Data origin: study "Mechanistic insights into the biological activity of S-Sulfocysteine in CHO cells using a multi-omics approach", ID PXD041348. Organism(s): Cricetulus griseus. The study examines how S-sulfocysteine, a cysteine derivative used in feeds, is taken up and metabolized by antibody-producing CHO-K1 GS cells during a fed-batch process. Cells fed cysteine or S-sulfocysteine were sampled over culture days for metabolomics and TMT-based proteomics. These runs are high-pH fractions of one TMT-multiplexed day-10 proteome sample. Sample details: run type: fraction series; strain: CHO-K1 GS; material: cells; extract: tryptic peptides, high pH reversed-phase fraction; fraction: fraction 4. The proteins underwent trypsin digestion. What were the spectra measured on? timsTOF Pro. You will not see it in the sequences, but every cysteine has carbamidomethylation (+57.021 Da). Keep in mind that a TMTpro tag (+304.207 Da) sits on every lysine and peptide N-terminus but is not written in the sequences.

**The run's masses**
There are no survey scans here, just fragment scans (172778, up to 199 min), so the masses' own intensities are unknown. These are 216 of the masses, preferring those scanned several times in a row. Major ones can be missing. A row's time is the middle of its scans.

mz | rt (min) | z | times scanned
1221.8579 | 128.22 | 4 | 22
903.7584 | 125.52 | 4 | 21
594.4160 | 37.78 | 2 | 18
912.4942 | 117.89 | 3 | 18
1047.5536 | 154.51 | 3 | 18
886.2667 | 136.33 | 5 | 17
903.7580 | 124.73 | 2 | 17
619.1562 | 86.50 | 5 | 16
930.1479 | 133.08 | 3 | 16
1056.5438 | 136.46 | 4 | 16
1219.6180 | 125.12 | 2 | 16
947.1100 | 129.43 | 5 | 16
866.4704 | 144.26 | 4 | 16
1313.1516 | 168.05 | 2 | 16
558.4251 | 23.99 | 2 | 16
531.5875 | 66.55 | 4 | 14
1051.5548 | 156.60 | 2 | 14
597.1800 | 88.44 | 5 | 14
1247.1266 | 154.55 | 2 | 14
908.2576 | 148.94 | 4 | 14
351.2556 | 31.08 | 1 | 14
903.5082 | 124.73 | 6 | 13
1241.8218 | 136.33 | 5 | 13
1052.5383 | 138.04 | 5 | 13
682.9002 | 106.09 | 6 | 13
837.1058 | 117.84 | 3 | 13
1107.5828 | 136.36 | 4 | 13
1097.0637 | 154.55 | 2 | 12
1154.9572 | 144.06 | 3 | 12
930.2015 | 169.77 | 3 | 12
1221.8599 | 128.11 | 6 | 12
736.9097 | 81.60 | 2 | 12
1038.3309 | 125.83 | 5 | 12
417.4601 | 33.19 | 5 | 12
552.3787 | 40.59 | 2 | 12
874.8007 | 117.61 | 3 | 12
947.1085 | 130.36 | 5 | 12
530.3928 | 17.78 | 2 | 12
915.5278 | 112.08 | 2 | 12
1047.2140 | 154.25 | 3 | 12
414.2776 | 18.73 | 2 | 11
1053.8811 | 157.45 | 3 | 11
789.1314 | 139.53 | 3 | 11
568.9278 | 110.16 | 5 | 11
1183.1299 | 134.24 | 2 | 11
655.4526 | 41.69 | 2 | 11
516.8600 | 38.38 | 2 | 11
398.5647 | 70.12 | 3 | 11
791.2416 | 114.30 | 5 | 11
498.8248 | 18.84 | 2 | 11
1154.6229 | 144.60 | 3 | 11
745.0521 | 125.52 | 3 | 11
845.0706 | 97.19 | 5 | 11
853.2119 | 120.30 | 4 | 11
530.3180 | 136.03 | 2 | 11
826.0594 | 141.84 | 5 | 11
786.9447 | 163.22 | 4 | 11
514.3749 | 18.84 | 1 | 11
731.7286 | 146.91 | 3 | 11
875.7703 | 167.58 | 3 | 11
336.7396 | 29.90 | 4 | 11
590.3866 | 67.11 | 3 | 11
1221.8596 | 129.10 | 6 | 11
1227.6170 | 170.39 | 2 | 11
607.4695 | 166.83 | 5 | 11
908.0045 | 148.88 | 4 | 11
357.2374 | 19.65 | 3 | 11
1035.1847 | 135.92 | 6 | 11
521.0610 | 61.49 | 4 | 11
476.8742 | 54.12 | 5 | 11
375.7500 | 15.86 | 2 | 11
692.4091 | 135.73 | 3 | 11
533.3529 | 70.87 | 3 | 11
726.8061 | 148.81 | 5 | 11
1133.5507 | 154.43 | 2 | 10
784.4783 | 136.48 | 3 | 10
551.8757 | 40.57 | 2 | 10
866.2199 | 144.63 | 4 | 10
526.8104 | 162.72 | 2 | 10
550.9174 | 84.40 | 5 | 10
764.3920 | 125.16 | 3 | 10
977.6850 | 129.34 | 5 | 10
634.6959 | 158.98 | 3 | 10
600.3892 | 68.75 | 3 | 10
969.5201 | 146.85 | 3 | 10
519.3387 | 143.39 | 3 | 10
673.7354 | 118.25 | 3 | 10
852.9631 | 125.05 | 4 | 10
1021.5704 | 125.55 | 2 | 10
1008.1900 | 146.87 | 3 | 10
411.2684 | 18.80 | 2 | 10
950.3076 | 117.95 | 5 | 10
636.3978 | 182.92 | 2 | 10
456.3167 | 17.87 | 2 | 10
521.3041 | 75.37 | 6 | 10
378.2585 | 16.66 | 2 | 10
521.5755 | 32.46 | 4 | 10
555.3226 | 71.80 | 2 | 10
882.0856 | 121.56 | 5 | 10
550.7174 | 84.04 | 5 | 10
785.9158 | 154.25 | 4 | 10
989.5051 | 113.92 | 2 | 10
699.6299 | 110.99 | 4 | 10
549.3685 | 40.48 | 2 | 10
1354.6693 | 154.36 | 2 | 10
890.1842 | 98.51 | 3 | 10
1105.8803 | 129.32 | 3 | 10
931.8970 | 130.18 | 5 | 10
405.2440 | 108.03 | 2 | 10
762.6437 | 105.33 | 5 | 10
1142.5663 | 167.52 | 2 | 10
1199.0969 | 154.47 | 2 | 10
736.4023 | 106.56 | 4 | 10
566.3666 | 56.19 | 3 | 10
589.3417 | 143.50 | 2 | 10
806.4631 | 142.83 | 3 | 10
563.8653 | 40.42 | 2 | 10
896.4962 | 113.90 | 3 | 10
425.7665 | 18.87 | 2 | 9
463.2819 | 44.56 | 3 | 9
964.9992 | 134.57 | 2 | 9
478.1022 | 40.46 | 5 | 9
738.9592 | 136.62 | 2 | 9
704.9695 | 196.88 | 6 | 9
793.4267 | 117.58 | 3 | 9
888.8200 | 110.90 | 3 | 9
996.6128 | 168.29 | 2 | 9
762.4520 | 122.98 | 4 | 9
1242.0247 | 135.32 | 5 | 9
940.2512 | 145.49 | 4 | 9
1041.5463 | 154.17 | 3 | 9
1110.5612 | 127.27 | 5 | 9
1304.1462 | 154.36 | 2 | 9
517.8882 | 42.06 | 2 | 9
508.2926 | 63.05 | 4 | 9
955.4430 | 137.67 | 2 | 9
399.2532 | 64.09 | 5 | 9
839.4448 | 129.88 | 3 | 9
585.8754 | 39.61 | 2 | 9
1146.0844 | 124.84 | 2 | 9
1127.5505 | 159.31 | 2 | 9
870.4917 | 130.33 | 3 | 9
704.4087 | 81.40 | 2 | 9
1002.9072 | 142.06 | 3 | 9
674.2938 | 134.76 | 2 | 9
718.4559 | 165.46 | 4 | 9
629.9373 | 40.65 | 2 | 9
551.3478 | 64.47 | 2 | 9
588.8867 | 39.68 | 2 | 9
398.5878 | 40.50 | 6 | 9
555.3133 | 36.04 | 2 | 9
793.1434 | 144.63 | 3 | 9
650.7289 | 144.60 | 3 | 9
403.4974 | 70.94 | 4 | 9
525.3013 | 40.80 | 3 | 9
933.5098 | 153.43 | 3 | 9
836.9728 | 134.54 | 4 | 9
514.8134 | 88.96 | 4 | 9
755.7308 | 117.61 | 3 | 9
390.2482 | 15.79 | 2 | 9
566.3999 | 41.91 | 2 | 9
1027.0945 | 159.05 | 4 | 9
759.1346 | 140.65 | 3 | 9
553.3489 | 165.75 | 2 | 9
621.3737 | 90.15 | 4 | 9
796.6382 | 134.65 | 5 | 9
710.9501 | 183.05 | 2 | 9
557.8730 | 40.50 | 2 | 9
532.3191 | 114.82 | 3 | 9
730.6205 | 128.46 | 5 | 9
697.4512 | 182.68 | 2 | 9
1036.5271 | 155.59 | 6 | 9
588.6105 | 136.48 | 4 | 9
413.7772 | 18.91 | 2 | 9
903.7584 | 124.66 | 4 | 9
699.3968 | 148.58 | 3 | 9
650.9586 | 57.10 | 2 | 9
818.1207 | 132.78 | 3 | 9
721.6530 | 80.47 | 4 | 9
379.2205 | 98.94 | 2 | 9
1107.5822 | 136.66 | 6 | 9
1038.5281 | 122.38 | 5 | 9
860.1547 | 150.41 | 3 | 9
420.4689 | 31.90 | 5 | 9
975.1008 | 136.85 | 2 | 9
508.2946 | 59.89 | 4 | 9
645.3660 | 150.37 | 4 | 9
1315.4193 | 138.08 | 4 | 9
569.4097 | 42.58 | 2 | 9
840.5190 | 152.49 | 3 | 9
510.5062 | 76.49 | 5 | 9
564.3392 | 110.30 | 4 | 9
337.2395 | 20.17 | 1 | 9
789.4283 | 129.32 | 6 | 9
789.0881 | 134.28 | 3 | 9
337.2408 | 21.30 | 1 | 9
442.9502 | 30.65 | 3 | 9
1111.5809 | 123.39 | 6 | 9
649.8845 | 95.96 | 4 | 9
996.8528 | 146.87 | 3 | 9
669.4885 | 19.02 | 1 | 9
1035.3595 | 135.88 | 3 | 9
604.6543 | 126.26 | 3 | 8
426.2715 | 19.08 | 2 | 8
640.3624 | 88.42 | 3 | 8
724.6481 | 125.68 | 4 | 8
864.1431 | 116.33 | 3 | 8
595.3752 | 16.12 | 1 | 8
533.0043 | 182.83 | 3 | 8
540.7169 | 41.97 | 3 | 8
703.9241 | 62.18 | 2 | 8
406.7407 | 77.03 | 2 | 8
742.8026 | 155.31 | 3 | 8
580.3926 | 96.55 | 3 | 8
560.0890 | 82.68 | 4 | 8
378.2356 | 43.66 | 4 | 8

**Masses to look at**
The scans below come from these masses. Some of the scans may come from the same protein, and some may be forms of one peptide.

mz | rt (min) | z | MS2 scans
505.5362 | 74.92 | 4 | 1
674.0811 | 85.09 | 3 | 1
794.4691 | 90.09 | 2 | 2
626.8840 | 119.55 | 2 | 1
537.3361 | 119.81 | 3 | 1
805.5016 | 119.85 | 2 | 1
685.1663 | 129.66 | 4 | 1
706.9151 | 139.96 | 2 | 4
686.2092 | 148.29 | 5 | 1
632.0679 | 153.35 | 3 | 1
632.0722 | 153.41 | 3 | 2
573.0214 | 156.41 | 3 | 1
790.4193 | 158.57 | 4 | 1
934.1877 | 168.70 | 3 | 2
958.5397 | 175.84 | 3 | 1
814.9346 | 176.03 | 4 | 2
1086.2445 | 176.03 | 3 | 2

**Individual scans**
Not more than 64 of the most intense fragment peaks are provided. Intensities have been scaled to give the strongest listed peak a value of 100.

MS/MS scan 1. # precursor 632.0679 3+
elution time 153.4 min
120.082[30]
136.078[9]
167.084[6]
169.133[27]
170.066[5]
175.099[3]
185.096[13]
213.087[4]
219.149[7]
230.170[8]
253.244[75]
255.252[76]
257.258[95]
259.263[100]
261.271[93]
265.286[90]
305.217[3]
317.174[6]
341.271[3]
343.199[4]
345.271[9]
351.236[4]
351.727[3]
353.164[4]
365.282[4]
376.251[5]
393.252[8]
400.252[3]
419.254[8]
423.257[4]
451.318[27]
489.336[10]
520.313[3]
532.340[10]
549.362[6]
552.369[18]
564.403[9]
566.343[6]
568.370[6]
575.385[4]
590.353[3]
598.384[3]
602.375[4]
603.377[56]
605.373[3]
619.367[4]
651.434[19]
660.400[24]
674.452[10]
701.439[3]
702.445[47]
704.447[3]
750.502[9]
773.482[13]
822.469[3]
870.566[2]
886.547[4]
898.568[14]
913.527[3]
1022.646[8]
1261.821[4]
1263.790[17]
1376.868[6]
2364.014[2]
Peak labels:
120.08  immonium F
376.25  b1
451.32  y1
489.34  b2
552.37  y2
575.39  a3
603.38  b3
651.43  y3
674.45  a4
702.45  b4
750.50  y4
870.57  a6
898.57  b6
Suggested sequence: ALNVPVFVVVTK, probability 0.99
Protein: GTP-binding protein 1 (Gtpbp1, A0A8C2MJ36)

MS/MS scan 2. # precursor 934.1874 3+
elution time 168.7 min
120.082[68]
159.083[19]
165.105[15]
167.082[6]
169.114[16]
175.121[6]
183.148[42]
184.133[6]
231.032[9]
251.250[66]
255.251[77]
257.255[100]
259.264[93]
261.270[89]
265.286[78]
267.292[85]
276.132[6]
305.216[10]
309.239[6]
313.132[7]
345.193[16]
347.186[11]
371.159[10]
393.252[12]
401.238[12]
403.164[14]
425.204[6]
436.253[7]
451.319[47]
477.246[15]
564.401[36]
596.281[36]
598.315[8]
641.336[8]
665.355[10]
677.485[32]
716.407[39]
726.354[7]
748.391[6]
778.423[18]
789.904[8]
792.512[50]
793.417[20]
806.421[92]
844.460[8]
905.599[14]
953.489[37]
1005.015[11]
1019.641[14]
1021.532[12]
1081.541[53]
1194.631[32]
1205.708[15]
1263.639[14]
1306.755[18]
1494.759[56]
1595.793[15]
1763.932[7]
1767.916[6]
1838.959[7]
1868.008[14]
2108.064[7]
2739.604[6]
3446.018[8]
Peak labels:
120.08  immonium F
305.22  intact tag
436.25  b1
451.32  y1
564.40  y2
596.28  b2
677.49  y3
778.42  a4
792.51  y4
806.42  b4
905.60  y5
953.49  b5
1019.64  y6
1081.54  b6
1194.63  b7
1205.71  y8
1263.64  b8-18
1306.76  y9
1494.76  b10
Suggested sequence: MCPIFQISNVTGENLDLLK, probability 0.90
Protein: GTP-binding protein 1 (Gtpbp1, A0A8C2MJ36)
Probably mixed in: LSCQPMLSLDDFQLQPPVTFR/3 at m/z 932.82, with b3 665.36, y6 716.41, b4 793.42, y7 844.46

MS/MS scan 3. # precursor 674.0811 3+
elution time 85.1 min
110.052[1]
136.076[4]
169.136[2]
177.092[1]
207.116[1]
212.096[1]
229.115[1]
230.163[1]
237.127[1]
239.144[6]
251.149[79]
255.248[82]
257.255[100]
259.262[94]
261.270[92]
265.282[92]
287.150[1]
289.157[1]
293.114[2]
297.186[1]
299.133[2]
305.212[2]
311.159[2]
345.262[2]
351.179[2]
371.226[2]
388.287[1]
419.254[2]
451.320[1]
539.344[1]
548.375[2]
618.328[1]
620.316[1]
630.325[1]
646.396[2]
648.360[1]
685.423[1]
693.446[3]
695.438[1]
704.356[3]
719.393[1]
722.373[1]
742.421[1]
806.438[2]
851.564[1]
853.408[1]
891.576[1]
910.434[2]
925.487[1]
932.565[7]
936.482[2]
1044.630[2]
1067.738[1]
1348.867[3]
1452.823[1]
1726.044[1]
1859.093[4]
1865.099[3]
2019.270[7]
Peak labels:
305.21  intact tag
419.25  b2
451.32  y1
648.36  b4
719.39  b5
806.44  b6
936.48  b7-17
1067.74  y4
Suggested sequence: GGQTASFALKK, probability 0.90
Protein: GTP-binding protein 1 (Gtpbp1, A0A8C2MJ36)

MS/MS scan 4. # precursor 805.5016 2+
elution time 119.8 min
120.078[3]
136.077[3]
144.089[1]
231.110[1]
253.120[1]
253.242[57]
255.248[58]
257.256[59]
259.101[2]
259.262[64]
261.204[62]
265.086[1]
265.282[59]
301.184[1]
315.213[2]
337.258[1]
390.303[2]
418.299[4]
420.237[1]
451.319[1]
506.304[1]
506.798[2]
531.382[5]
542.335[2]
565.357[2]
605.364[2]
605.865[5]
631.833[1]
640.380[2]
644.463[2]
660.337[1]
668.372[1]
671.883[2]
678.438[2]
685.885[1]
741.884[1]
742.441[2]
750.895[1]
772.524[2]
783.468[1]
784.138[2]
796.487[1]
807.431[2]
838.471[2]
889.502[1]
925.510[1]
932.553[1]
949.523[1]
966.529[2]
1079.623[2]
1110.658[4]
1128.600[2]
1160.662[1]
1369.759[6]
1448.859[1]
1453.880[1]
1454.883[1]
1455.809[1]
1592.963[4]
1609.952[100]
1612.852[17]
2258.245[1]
Peak labels:
390.30  a1
418.30  b1
451.32  y1
531.38  b2
565.36  y2
644.46  b3
678.44  y3
772.52  b4
796.49  p-18^2
838.47  y4
932.55  b5
949.52  y5-17
966.53  y5
1079.62  y6
Suggested sequence: IILQCLNK, probability 0.90
Protein: NADH dehydrogenase [ubiquinone] iron-sulfur protein 2, mitochondrial (Ndufs2, G3HTY6)

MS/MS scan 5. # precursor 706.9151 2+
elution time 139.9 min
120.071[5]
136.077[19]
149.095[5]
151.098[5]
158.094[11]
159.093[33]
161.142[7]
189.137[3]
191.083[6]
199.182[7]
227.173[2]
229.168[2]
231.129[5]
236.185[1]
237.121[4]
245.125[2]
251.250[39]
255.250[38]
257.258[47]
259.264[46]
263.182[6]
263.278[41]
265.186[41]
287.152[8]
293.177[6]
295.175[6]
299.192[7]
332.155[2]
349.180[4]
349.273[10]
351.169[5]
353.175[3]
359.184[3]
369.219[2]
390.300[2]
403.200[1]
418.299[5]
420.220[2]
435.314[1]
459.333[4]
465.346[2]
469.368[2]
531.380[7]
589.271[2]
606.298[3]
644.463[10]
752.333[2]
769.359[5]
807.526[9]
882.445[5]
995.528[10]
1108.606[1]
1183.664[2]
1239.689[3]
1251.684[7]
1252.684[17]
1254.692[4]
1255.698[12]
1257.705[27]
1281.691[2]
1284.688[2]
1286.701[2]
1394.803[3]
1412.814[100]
Peak labels:
136.08  immonium Y
158.09  y1-17
159.09  immonium W
390.30  a1
418.30  b1
420.22  y4
531.38  b2
589.27  y5-17
606.30  y5
644.46  b3
752.33  y6-17
769.36  y6
807.53  b4
882.45  y7
995.53  y8
1412.81  p
Suggested sequence: LLIYWGSTR, probability 0.99
Protein: Uncharacterized protein (I79_024877, G3ILV5)

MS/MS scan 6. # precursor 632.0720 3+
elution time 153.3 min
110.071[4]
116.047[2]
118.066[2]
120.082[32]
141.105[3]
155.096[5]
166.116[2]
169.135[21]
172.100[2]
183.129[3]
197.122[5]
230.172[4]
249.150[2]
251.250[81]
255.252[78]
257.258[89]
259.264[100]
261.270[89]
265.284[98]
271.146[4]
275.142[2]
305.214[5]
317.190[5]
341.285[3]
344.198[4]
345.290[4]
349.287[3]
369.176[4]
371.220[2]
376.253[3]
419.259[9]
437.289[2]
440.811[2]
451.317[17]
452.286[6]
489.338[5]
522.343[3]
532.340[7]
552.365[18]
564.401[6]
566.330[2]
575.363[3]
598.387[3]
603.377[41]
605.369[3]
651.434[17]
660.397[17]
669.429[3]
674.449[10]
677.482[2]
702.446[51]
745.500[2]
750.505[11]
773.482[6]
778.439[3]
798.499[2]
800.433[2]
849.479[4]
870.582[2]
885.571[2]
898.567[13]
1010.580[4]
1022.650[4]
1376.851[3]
Same precursor as scan 1 and at about the same time. The peaks in common include that scan's b2, b3, b4, b6, y1, y2, y3 and y4.
Peak labels:
120.08  immonium F
305.21  intact tag
344.20  PVF internal
376.25  b1
451.32  y1
489.34  b2
552.37  y2
603.38  b3
651.43  y3
674.45  a4
702.45  b4
750.51  y4
898.57  b6
Suggested sequence: ALNVPVFVVVTK, probability 0.99
Protein: GTP-binding protein 1 (Gtpbp1, A0A8C2MJ36)

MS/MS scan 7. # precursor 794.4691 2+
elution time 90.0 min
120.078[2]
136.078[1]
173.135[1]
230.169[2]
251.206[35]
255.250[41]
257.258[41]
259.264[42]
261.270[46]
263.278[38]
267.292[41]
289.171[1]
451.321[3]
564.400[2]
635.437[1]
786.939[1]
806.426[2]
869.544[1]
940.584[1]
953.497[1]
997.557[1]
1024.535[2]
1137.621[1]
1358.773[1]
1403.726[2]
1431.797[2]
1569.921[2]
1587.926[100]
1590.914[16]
Against scan 3, the neutral mass is about 432.30 Da lighter. Recurring here: scan 3's b6 and y1. Moved by the same mass: that scan's y4 to 635.44 (y3 here).
Peak labels:
120.08  immonium F
451.32  y1
564.40  y2
635.44  y3
806.43  b6
869.54  y5
940.58  y6
953.50  b7
1024.54  b8
1137.62  b9
1587.93  p
Suggested sequence: GGQTASFALK, probability 0.90
Protein: GTP-binding protein 1 (Gtpbp1, A0A8C2MJ36)

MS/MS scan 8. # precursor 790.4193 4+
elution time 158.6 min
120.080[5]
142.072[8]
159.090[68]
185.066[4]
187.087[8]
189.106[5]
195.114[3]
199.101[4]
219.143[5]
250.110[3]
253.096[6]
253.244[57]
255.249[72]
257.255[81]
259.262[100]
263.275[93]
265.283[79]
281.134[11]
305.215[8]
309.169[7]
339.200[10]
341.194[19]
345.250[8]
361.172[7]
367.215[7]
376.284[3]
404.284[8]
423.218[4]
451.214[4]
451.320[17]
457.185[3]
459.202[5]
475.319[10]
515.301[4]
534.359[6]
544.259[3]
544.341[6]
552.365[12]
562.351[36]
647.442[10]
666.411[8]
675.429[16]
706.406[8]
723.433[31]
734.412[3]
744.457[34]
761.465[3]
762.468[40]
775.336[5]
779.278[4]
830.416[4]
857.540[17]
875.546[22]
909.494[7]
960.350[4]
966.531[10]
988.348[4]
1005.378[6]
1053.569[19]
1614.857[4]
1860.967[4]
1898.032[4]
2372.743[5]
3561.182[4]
Peak labels: nothing assigned
Suggested sequence: unknown

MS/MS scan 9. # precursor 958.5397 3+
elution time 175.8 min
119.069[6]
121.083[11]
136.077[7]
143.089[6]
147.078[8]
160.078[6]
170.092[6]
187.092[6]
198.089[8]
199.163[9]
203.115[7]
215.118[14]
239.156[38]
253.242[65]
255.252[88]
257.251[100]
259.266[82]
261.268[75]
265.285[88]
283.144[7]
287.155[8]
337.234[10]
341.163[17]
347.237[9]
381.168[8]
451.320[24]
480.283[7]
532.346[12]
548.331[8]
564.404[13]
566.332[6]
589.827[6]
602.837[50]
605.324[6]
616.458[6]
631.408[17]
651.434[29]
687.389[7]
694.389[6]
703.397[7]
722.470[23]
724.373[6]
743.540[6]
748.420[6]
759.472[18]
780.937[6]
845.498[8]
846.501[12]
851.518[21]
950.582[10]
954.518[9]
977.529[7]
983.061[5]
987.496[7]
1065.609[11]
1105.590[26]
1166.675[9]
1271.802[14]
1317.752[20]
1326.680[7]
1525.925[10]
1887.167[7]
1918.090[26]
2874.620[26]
Peak labels:
451.32  y1
532.35  b2
564.40  y2
631.41  b3
651.43  y3
722.47  y4
759.47  b4
846.50  b5
851.52  y5
950.58  y6
977.53  b6
1065.61  y7
1105.59  b7
1166.68  y8
1317.75  b9
Suggested sequence: NLVQSMQVLSGVFTDVEASLK, probability 0.99
Protein: Tyrosine-protein phosphatase non-receptor type 23 (Ptpn23, A0A8C2MAH0)

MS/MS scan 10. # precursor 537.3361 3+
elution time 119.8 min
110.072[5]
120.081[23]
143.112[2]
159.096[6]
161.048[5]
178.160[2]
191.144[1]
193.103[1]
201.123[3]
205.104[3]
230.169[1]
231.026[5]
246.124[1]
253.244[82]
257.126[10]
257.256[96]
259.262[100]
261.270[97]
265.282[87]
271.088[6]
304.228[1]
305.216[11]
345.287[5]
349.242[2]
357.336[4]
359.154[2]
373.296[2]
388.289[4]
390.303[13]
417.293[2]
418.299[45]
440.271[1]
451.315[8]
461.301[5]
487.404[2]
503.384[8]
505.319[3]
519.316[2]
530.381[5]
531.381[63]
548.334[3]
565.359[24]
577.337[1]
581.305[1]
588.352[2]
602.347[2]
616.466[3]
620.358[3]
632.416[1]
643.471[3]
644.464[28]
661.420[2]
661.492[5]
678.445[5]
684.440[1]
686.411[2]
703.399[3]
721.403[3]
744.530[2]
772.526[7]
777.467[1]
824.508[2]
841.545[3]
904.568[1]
The same neutral mass as scan 4, in a different charge state and at about the same time. The peaks in common include that scan's b1, b2, b3, b4, y1, y2 and y3.
Peak labels:
305.22  intact tag
390.30  a1
418.30  b1
451.32  y1
503.38  a2
531.38  b2
548.33  y2-17
565.36  y2
588.35  y7-17^2
616.47  a3
644.46  b3
661.42  y3-17
678.45  y3
744.53  a4
772.53  b4
Suggested sequence: IILQCLNK, probability 0.99
Protein: NADH dehydrogenase [ubiquinone] iron-sulfur protein 2, mitochondrial (Ndufs2, G3HTY6)

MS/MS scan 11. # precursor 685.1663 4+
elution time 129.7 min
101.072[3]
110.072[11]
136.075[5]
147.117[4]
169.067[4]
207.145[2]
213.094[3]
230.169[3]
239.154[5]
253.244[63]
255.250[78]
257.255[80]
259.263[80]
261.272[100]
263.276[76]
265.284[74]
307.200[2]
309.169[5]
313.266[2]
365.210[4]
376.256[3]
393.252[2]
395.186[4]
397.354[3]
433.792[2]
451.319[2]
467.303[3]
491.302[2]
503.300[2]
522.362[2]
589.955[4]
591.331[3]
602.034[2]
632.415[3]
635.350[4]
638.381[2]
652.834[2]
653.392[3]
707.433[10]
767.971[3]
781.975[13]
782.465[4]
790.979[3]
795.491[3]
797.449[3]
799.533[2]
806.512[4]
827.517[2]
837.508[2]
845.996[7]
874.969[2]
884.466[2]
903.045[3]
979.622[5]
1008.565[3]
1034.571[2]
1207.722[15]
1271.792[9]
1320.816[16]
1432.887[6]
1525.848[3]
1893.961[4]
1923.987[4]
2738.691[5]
Peak labels:
101.07  immonium Q
451.32  y1
522.36  y2
707.43  y4
781.98  b8^2
806.51  y5
846.00  b9^2
979.62  b3
1207.72  b5
1320.82  b6
Suggested sequence: KQNLDLLEQLQVANAK, probability 0.90
Protein: TBC1 domain family member 1 (LOC100755731, A0A8C2LNG2)

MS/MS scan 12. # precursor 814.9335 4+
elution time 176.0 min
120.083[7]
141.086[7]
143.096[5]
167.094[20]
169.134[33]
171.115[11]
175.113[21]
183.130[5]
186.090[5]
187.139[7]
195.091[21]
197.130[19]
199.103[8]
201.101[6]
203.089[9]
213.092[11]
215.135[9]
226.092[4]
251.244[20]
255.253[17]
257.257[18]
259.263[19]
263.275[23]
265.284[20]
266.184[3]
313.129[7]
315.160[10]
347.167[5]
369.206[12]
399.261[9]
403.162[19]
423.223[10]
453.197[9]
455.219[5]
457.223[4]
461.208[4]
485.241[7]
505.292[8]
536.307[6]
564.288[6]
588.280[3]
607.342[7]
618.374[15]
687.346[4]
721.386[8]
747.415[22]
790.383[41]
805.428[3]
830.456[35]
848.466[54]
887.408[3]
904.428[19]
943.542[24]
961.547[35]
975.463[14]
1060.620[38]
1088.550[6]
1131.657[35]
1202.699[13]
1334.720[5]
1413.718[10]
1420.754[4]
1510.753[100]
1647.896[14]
Peak labels:
120.08  immonium F
169.13  VP-28 internal
197.13  VP internal
347.17  y5^2
423.22  PPVE internal
505.29  b2
536.31  PPVEL internal
564.29  y4
607.34  PPVELA internal
618.37  b3
747.42  b4
790.38  y6
805.43  y14^2
830.46  b5-18
848.47  b5
887.41  y7-17
904.43  y7
943.54  b6-18
961.55  b6
975.46  y8
1060.62  b7
1088.55  y9
1131.66  b8
1202.70  b9
1413.72  y12
1420.75  b11
1510.75  y13
1647.90  b13
Suggested sequence: EAIETIVAAMSNLVPPVELANPENQFR, probability 0.99
Protein: Guanine nucleotide-binding protein G(s) subunit alpha (GNAS, Q8R4A8)

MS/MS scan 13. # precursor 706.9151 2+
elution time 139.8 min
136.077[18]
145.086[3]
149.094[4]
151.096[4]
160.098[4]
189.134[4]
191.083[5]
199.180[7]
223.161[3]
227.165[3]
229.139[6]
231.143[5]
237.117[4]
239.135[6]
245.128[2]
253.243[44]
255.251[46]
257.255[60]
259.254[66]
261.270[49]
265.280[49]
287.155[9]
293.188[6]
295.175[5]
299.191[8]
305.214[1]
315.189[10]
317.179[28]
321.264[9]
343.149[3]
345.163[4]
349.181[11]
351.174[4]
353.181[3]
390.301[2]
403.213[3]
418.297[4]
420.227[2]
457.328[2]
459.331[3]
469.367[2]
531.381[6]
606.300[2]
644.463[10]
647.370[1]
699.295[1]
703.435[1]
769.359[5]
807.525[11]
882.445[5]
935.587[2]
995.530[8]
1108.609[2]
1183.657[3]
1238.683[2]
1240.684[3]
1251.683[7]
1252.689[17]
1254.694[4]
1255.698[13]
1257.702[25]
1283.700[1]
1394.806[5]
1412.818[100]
Same precursor as scan 5 and at about the same time. Recurring here: that scan's b1, b2, b3, b4, y5, y6, y7 and y8.
Peak labels:
136.08  immonium Y
305.21  intact tag
390.30  a1
418.30  b1
531.38  b2
606.30  y5
644.46  b3
769.36  y6
807.53  b4
882.45  y7
995.53  y8
1412.82  p
Suggested sequence: LLIYWGSTR, probability 0.90
Protein: Uncharacterized protein (I79_024877, G3ILV5)

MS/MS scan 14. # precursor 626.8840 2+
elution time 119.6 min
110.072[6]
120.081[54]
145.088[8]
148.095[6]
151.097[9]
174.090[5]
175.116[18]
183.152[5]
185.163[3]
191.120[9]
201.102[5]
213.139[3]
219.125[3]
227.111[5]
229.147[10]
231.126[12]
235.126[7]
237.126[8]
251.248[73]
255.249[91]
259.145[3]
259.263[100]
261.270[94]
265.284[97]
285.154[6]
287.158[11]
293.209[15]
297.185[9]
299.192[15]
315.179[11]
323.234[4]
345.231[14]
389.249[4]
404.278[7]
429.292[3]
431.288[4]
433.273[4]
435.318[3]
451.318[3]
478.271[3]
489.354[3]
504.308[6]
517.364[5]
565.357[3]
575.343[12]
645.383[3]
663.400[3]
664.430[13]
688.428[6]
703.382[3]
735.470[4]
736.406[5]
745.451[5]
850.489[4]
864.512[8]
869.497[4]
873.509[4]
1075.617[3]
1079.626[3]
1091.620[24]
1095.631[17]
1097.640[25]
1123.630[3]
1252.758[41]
Peak labels:
120.08  immonium F
175.12  y1
389.25  y3
404.28  b1
517.36  b2
664.43  b3
735.47  b4
736.41  y6
864.51  b5
1252.76  p
Suggested sequence: VLFAEITR, probability 0.90
Protein: NADH dehydrogenase [ubiquinone] iron-sulfur protein 2, mitochondrial (Ndufs2, G3HTY6)
Probably mixed in: QAALGAGLPISTPCTTVNK/4 at m/z 627.61, with y1 451.32, b2 504.31, y2 565.36, b3 575.34, b4 688.43, b5 745.45, b7 873.51

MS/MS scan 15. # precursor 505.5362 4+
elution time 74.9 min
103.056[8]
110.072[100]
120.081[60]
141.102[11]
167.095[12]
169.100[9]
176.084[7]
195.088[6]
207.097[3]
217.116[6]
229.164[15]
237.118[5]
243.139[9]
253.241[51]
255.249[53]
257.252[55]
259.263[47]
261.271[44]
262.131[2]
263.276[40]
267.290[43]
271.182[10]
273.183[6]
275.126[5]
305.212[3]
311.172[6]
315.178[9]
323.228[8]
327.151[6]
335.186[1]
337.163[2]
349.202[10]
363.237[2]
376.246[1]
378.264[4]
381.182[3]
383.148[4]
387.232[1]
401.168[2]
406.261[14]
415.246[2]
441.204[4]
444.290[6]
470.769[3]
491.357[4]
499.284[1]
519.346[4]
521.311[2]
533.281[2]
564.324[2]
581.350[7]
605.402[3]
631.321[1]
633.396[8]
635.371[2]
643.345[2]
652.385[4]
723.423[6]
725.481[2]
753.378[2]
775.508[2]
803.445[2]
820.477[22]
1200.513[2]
Peak labels:
110.07  immonium H
120.08  immonium F
305.21  intact tag
337.16  AAHG internal
378.26  a1
406.26  b1
444.29  y4
491.36  a2
519.35  b2
533.28  PAAHGV internal
564.32  y5-17
581.35  y5
633.40  b3
652.39  y6
723.42  y7
803.45  y8-17
820.48  y8
Suggested sequence: TLNFGPQHPAAHGVLR, probability 0.95
Protein: NADH dehydrogenase [ubiquinone] iron-sulfur protein 2, mitochondrial (Ndufs2, G3HTY6)

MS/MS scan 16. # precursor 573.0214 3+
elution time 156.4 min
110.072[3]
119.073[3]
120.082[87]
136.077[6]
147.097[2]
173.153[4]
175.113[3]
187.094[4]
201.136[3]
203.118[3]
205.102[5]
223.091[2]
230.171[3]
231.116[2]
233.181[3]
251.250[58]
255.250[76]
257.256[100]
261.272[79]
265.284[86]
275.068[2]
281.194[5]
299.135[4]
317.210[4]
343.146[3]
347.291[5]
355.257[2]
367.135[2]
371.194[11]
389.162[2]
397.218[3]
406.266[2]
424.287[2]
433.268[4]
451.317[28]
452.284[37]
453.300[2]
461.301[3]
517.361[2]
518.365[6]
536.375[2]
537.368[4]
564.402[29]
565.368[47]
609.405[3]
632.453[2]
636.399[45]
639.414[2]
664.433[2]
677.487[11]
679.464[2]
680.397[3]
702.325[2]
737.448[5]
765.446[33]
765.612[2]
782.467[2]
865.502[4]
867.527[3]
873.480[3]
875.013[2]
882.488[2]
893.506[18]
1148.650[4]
Peak labels:
120.08  immonium F
424.29  a1
451.32  y1
452.28  b1
537.37  a2
564.40  y2
565.37  b2
636.40  b3
677.49  y3
737.45  a4
765.45  b4
893.51  b5
Suggested sequence: FLAEQFLLK, probability 0.99
Protein: TBC1 domain family member 1 (LOC100755731, A0A8C2LNG2)

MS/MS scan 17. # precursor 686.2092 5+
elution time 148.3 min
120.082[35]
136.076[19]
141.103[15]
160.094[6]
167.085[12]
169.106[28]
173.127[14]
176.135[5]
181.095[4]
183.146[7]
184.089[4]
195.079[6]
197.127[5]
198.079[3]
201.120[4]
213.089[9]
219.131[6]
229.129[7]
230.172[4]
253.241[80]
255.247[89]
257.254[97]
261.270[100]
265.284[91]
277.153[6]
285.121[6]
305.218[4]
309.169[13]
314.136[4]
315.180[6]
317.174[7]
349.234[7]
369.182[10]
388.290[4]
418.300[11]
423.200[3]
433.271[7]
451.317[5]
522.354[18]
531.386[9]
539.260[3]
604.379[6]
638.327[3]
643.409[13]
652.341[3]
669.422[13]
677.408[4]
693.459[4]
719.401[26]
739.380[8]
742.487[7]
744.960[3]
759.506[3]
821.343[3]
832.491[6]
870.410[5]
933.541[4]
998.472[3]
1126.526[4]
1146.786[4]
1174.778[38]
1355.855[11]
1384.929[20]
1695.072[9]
Peak labels:
120.08  immonium F
433.27  b2
451.32  y1
522.35  y2
643.41  b4
669.42  y3
1146.79  a6
1174.78  b6
1695.07  b11
Suggested sequence: GAPLVKPLPVNPTDPAVTGPDIFAK, probability 0.90
Protein: Tyrosine-protein phosphatase non-receptor type 23 (Ptpn23, A0A8C2MAH0)
Probably mixed in: IWDLTQQMSLNSYR/3 at m/z 687.02, with b2 604.38, y5 652.34, b3 719.40, y7 870.41, y8 998.47, y9 1126.53

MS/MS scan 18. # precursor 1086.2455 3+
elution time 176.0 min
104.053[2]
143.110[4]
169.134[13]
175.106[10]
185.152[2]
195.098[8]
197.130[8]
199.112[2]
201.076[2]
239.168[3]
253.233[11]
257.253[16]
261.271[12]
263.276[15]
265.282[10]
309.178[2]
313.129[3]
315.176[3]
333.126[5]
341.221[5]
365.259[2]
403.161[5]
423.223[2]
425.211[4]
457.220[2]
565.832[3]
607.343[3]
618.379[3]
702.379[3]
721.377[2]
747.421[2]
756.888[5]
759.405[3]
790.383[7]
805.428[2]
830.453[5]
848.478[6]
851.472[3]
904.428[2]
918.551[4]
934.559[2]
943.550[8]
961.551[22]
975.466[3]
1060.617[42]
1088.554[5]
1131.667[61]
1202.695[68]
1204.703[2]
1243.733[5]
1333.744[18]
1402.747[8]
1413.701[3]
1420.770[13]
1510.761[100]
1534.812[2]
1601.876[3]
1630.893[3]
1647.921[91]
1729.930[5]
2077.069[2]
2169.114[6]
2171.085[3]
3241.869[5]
The same neutral mass as scan 12, in a different charge state and at about the same time. The peaks in common include that scan's b13, y6, y7, y8, y9, y12, y13 and y14^2.
Peak labels:
104.05  immonium M
169.13  VP-28 internal
197.13  VP internal
333.13  MSN internal
423.22  PPVE internal
607.34  PPVELA internal
618.38  b3
747.42  b4
790.38  y6
805.43  y14^2
830.45  b5-18
848.48  b5
904.43  y7
943.55  b6-18
961.55  b6
975.47  y8
1060.62  b7
1088.55  y9
1131.67  b8
1202.70  b9
1333.74  b10
1402.75  b11-18
1413.70  y12
1420.77  b11
1510.76  y13
1534.81  b12
1630.89  b13-17
1647.92  b13
1729.93  b14-17
Suggested sequence: EAIETIVAAMSNLVPPVELANPENQFR, probability 0.99
Protein: Guanine nucleotide-binding protein G(s) subunit alpha (GNAS, Q8R4A8)

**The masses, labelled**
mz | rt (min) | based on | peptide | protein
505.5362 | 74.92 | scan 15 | TLNFGPQHPAAHGVLR | Ndufs2
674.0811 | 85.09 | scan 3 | GGQTASFALKK | Gtpbp1
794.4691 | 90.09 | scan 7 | GGQTASFALK | Gtpbp1
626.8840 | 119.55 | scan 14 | VLFAEITR | Ndufs2
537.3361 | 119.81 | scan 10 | IILQCLNK | Ndufs2
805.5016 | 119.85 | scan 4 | IILQCLNK | Ndufs2
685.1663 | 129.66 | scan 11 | KQNLDLLEQLQVANAK | TBC1 domain family member 1 (A0A8C2LNG2)
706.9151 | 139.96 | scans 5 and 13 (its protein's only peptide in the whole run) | LLIYWGSTR | Uncharacterized protein (G3ILV5) (rests on one peptide)
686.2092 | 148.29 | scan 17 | GAPLVKPLPVNPTDPAVTGPDIFAK | Ptpn23
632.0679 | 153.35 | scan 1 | ALNVPVFVVVTK | Gtpbp1
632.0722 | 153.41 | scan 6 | ALNVPVFVVVTK | Gtpbp1
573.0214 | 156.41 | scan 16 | FLAEQFLLK | TBC1 domain family member 1 (A0A8C2LNG2)
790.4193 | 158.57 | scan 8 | no label | -
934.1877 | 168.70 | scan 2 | MCPIFQISNVTGENLDLLK | Gtpbp1
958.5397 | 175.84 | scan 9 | NLVQSMQVLSGVFTDVEASLK | Ptpn23
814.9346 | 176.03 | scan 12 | EAIETIVAAMSNLVPPVELANPENQFR | GNAS
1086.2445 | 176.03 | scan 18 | EAIETIVAAMSNLVPPVELANPENQFR | GNAS

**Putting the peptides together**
- Scans 1, 2, 3, 6 and 7: 4 peptides of GTP-binding protein 1 (Gtpbp1, A0A8C2MJ36). These scans cover residues 298-309, 359-377 and 457-467 of its 669 residues.
- Scans 4, 10, 14 and 15: 3 peptides of NADH dehydrogenase [ubiquinone] iron-sulfur protein 2, mitochondrial (Ndufs2, G3HTY6). These scans cover residues 81-96, 172-179 and 343-350 of its 463 residues.
- Scans 9 and 17: 2 peptides of Tyrosine-protein phosphatase non-receptor type 23 (Ptpn23, A0A8C2MAH0). These scans cover residues 405-429 and 507-527 of its 1709 residues.
- Scans 11 and 16: 2 peptides of TBC1 domain family member 1 (LOC100755731, A0A8C2LNG2). These scans cover residues 896-904 and 1176-1191 of its 1252 residues.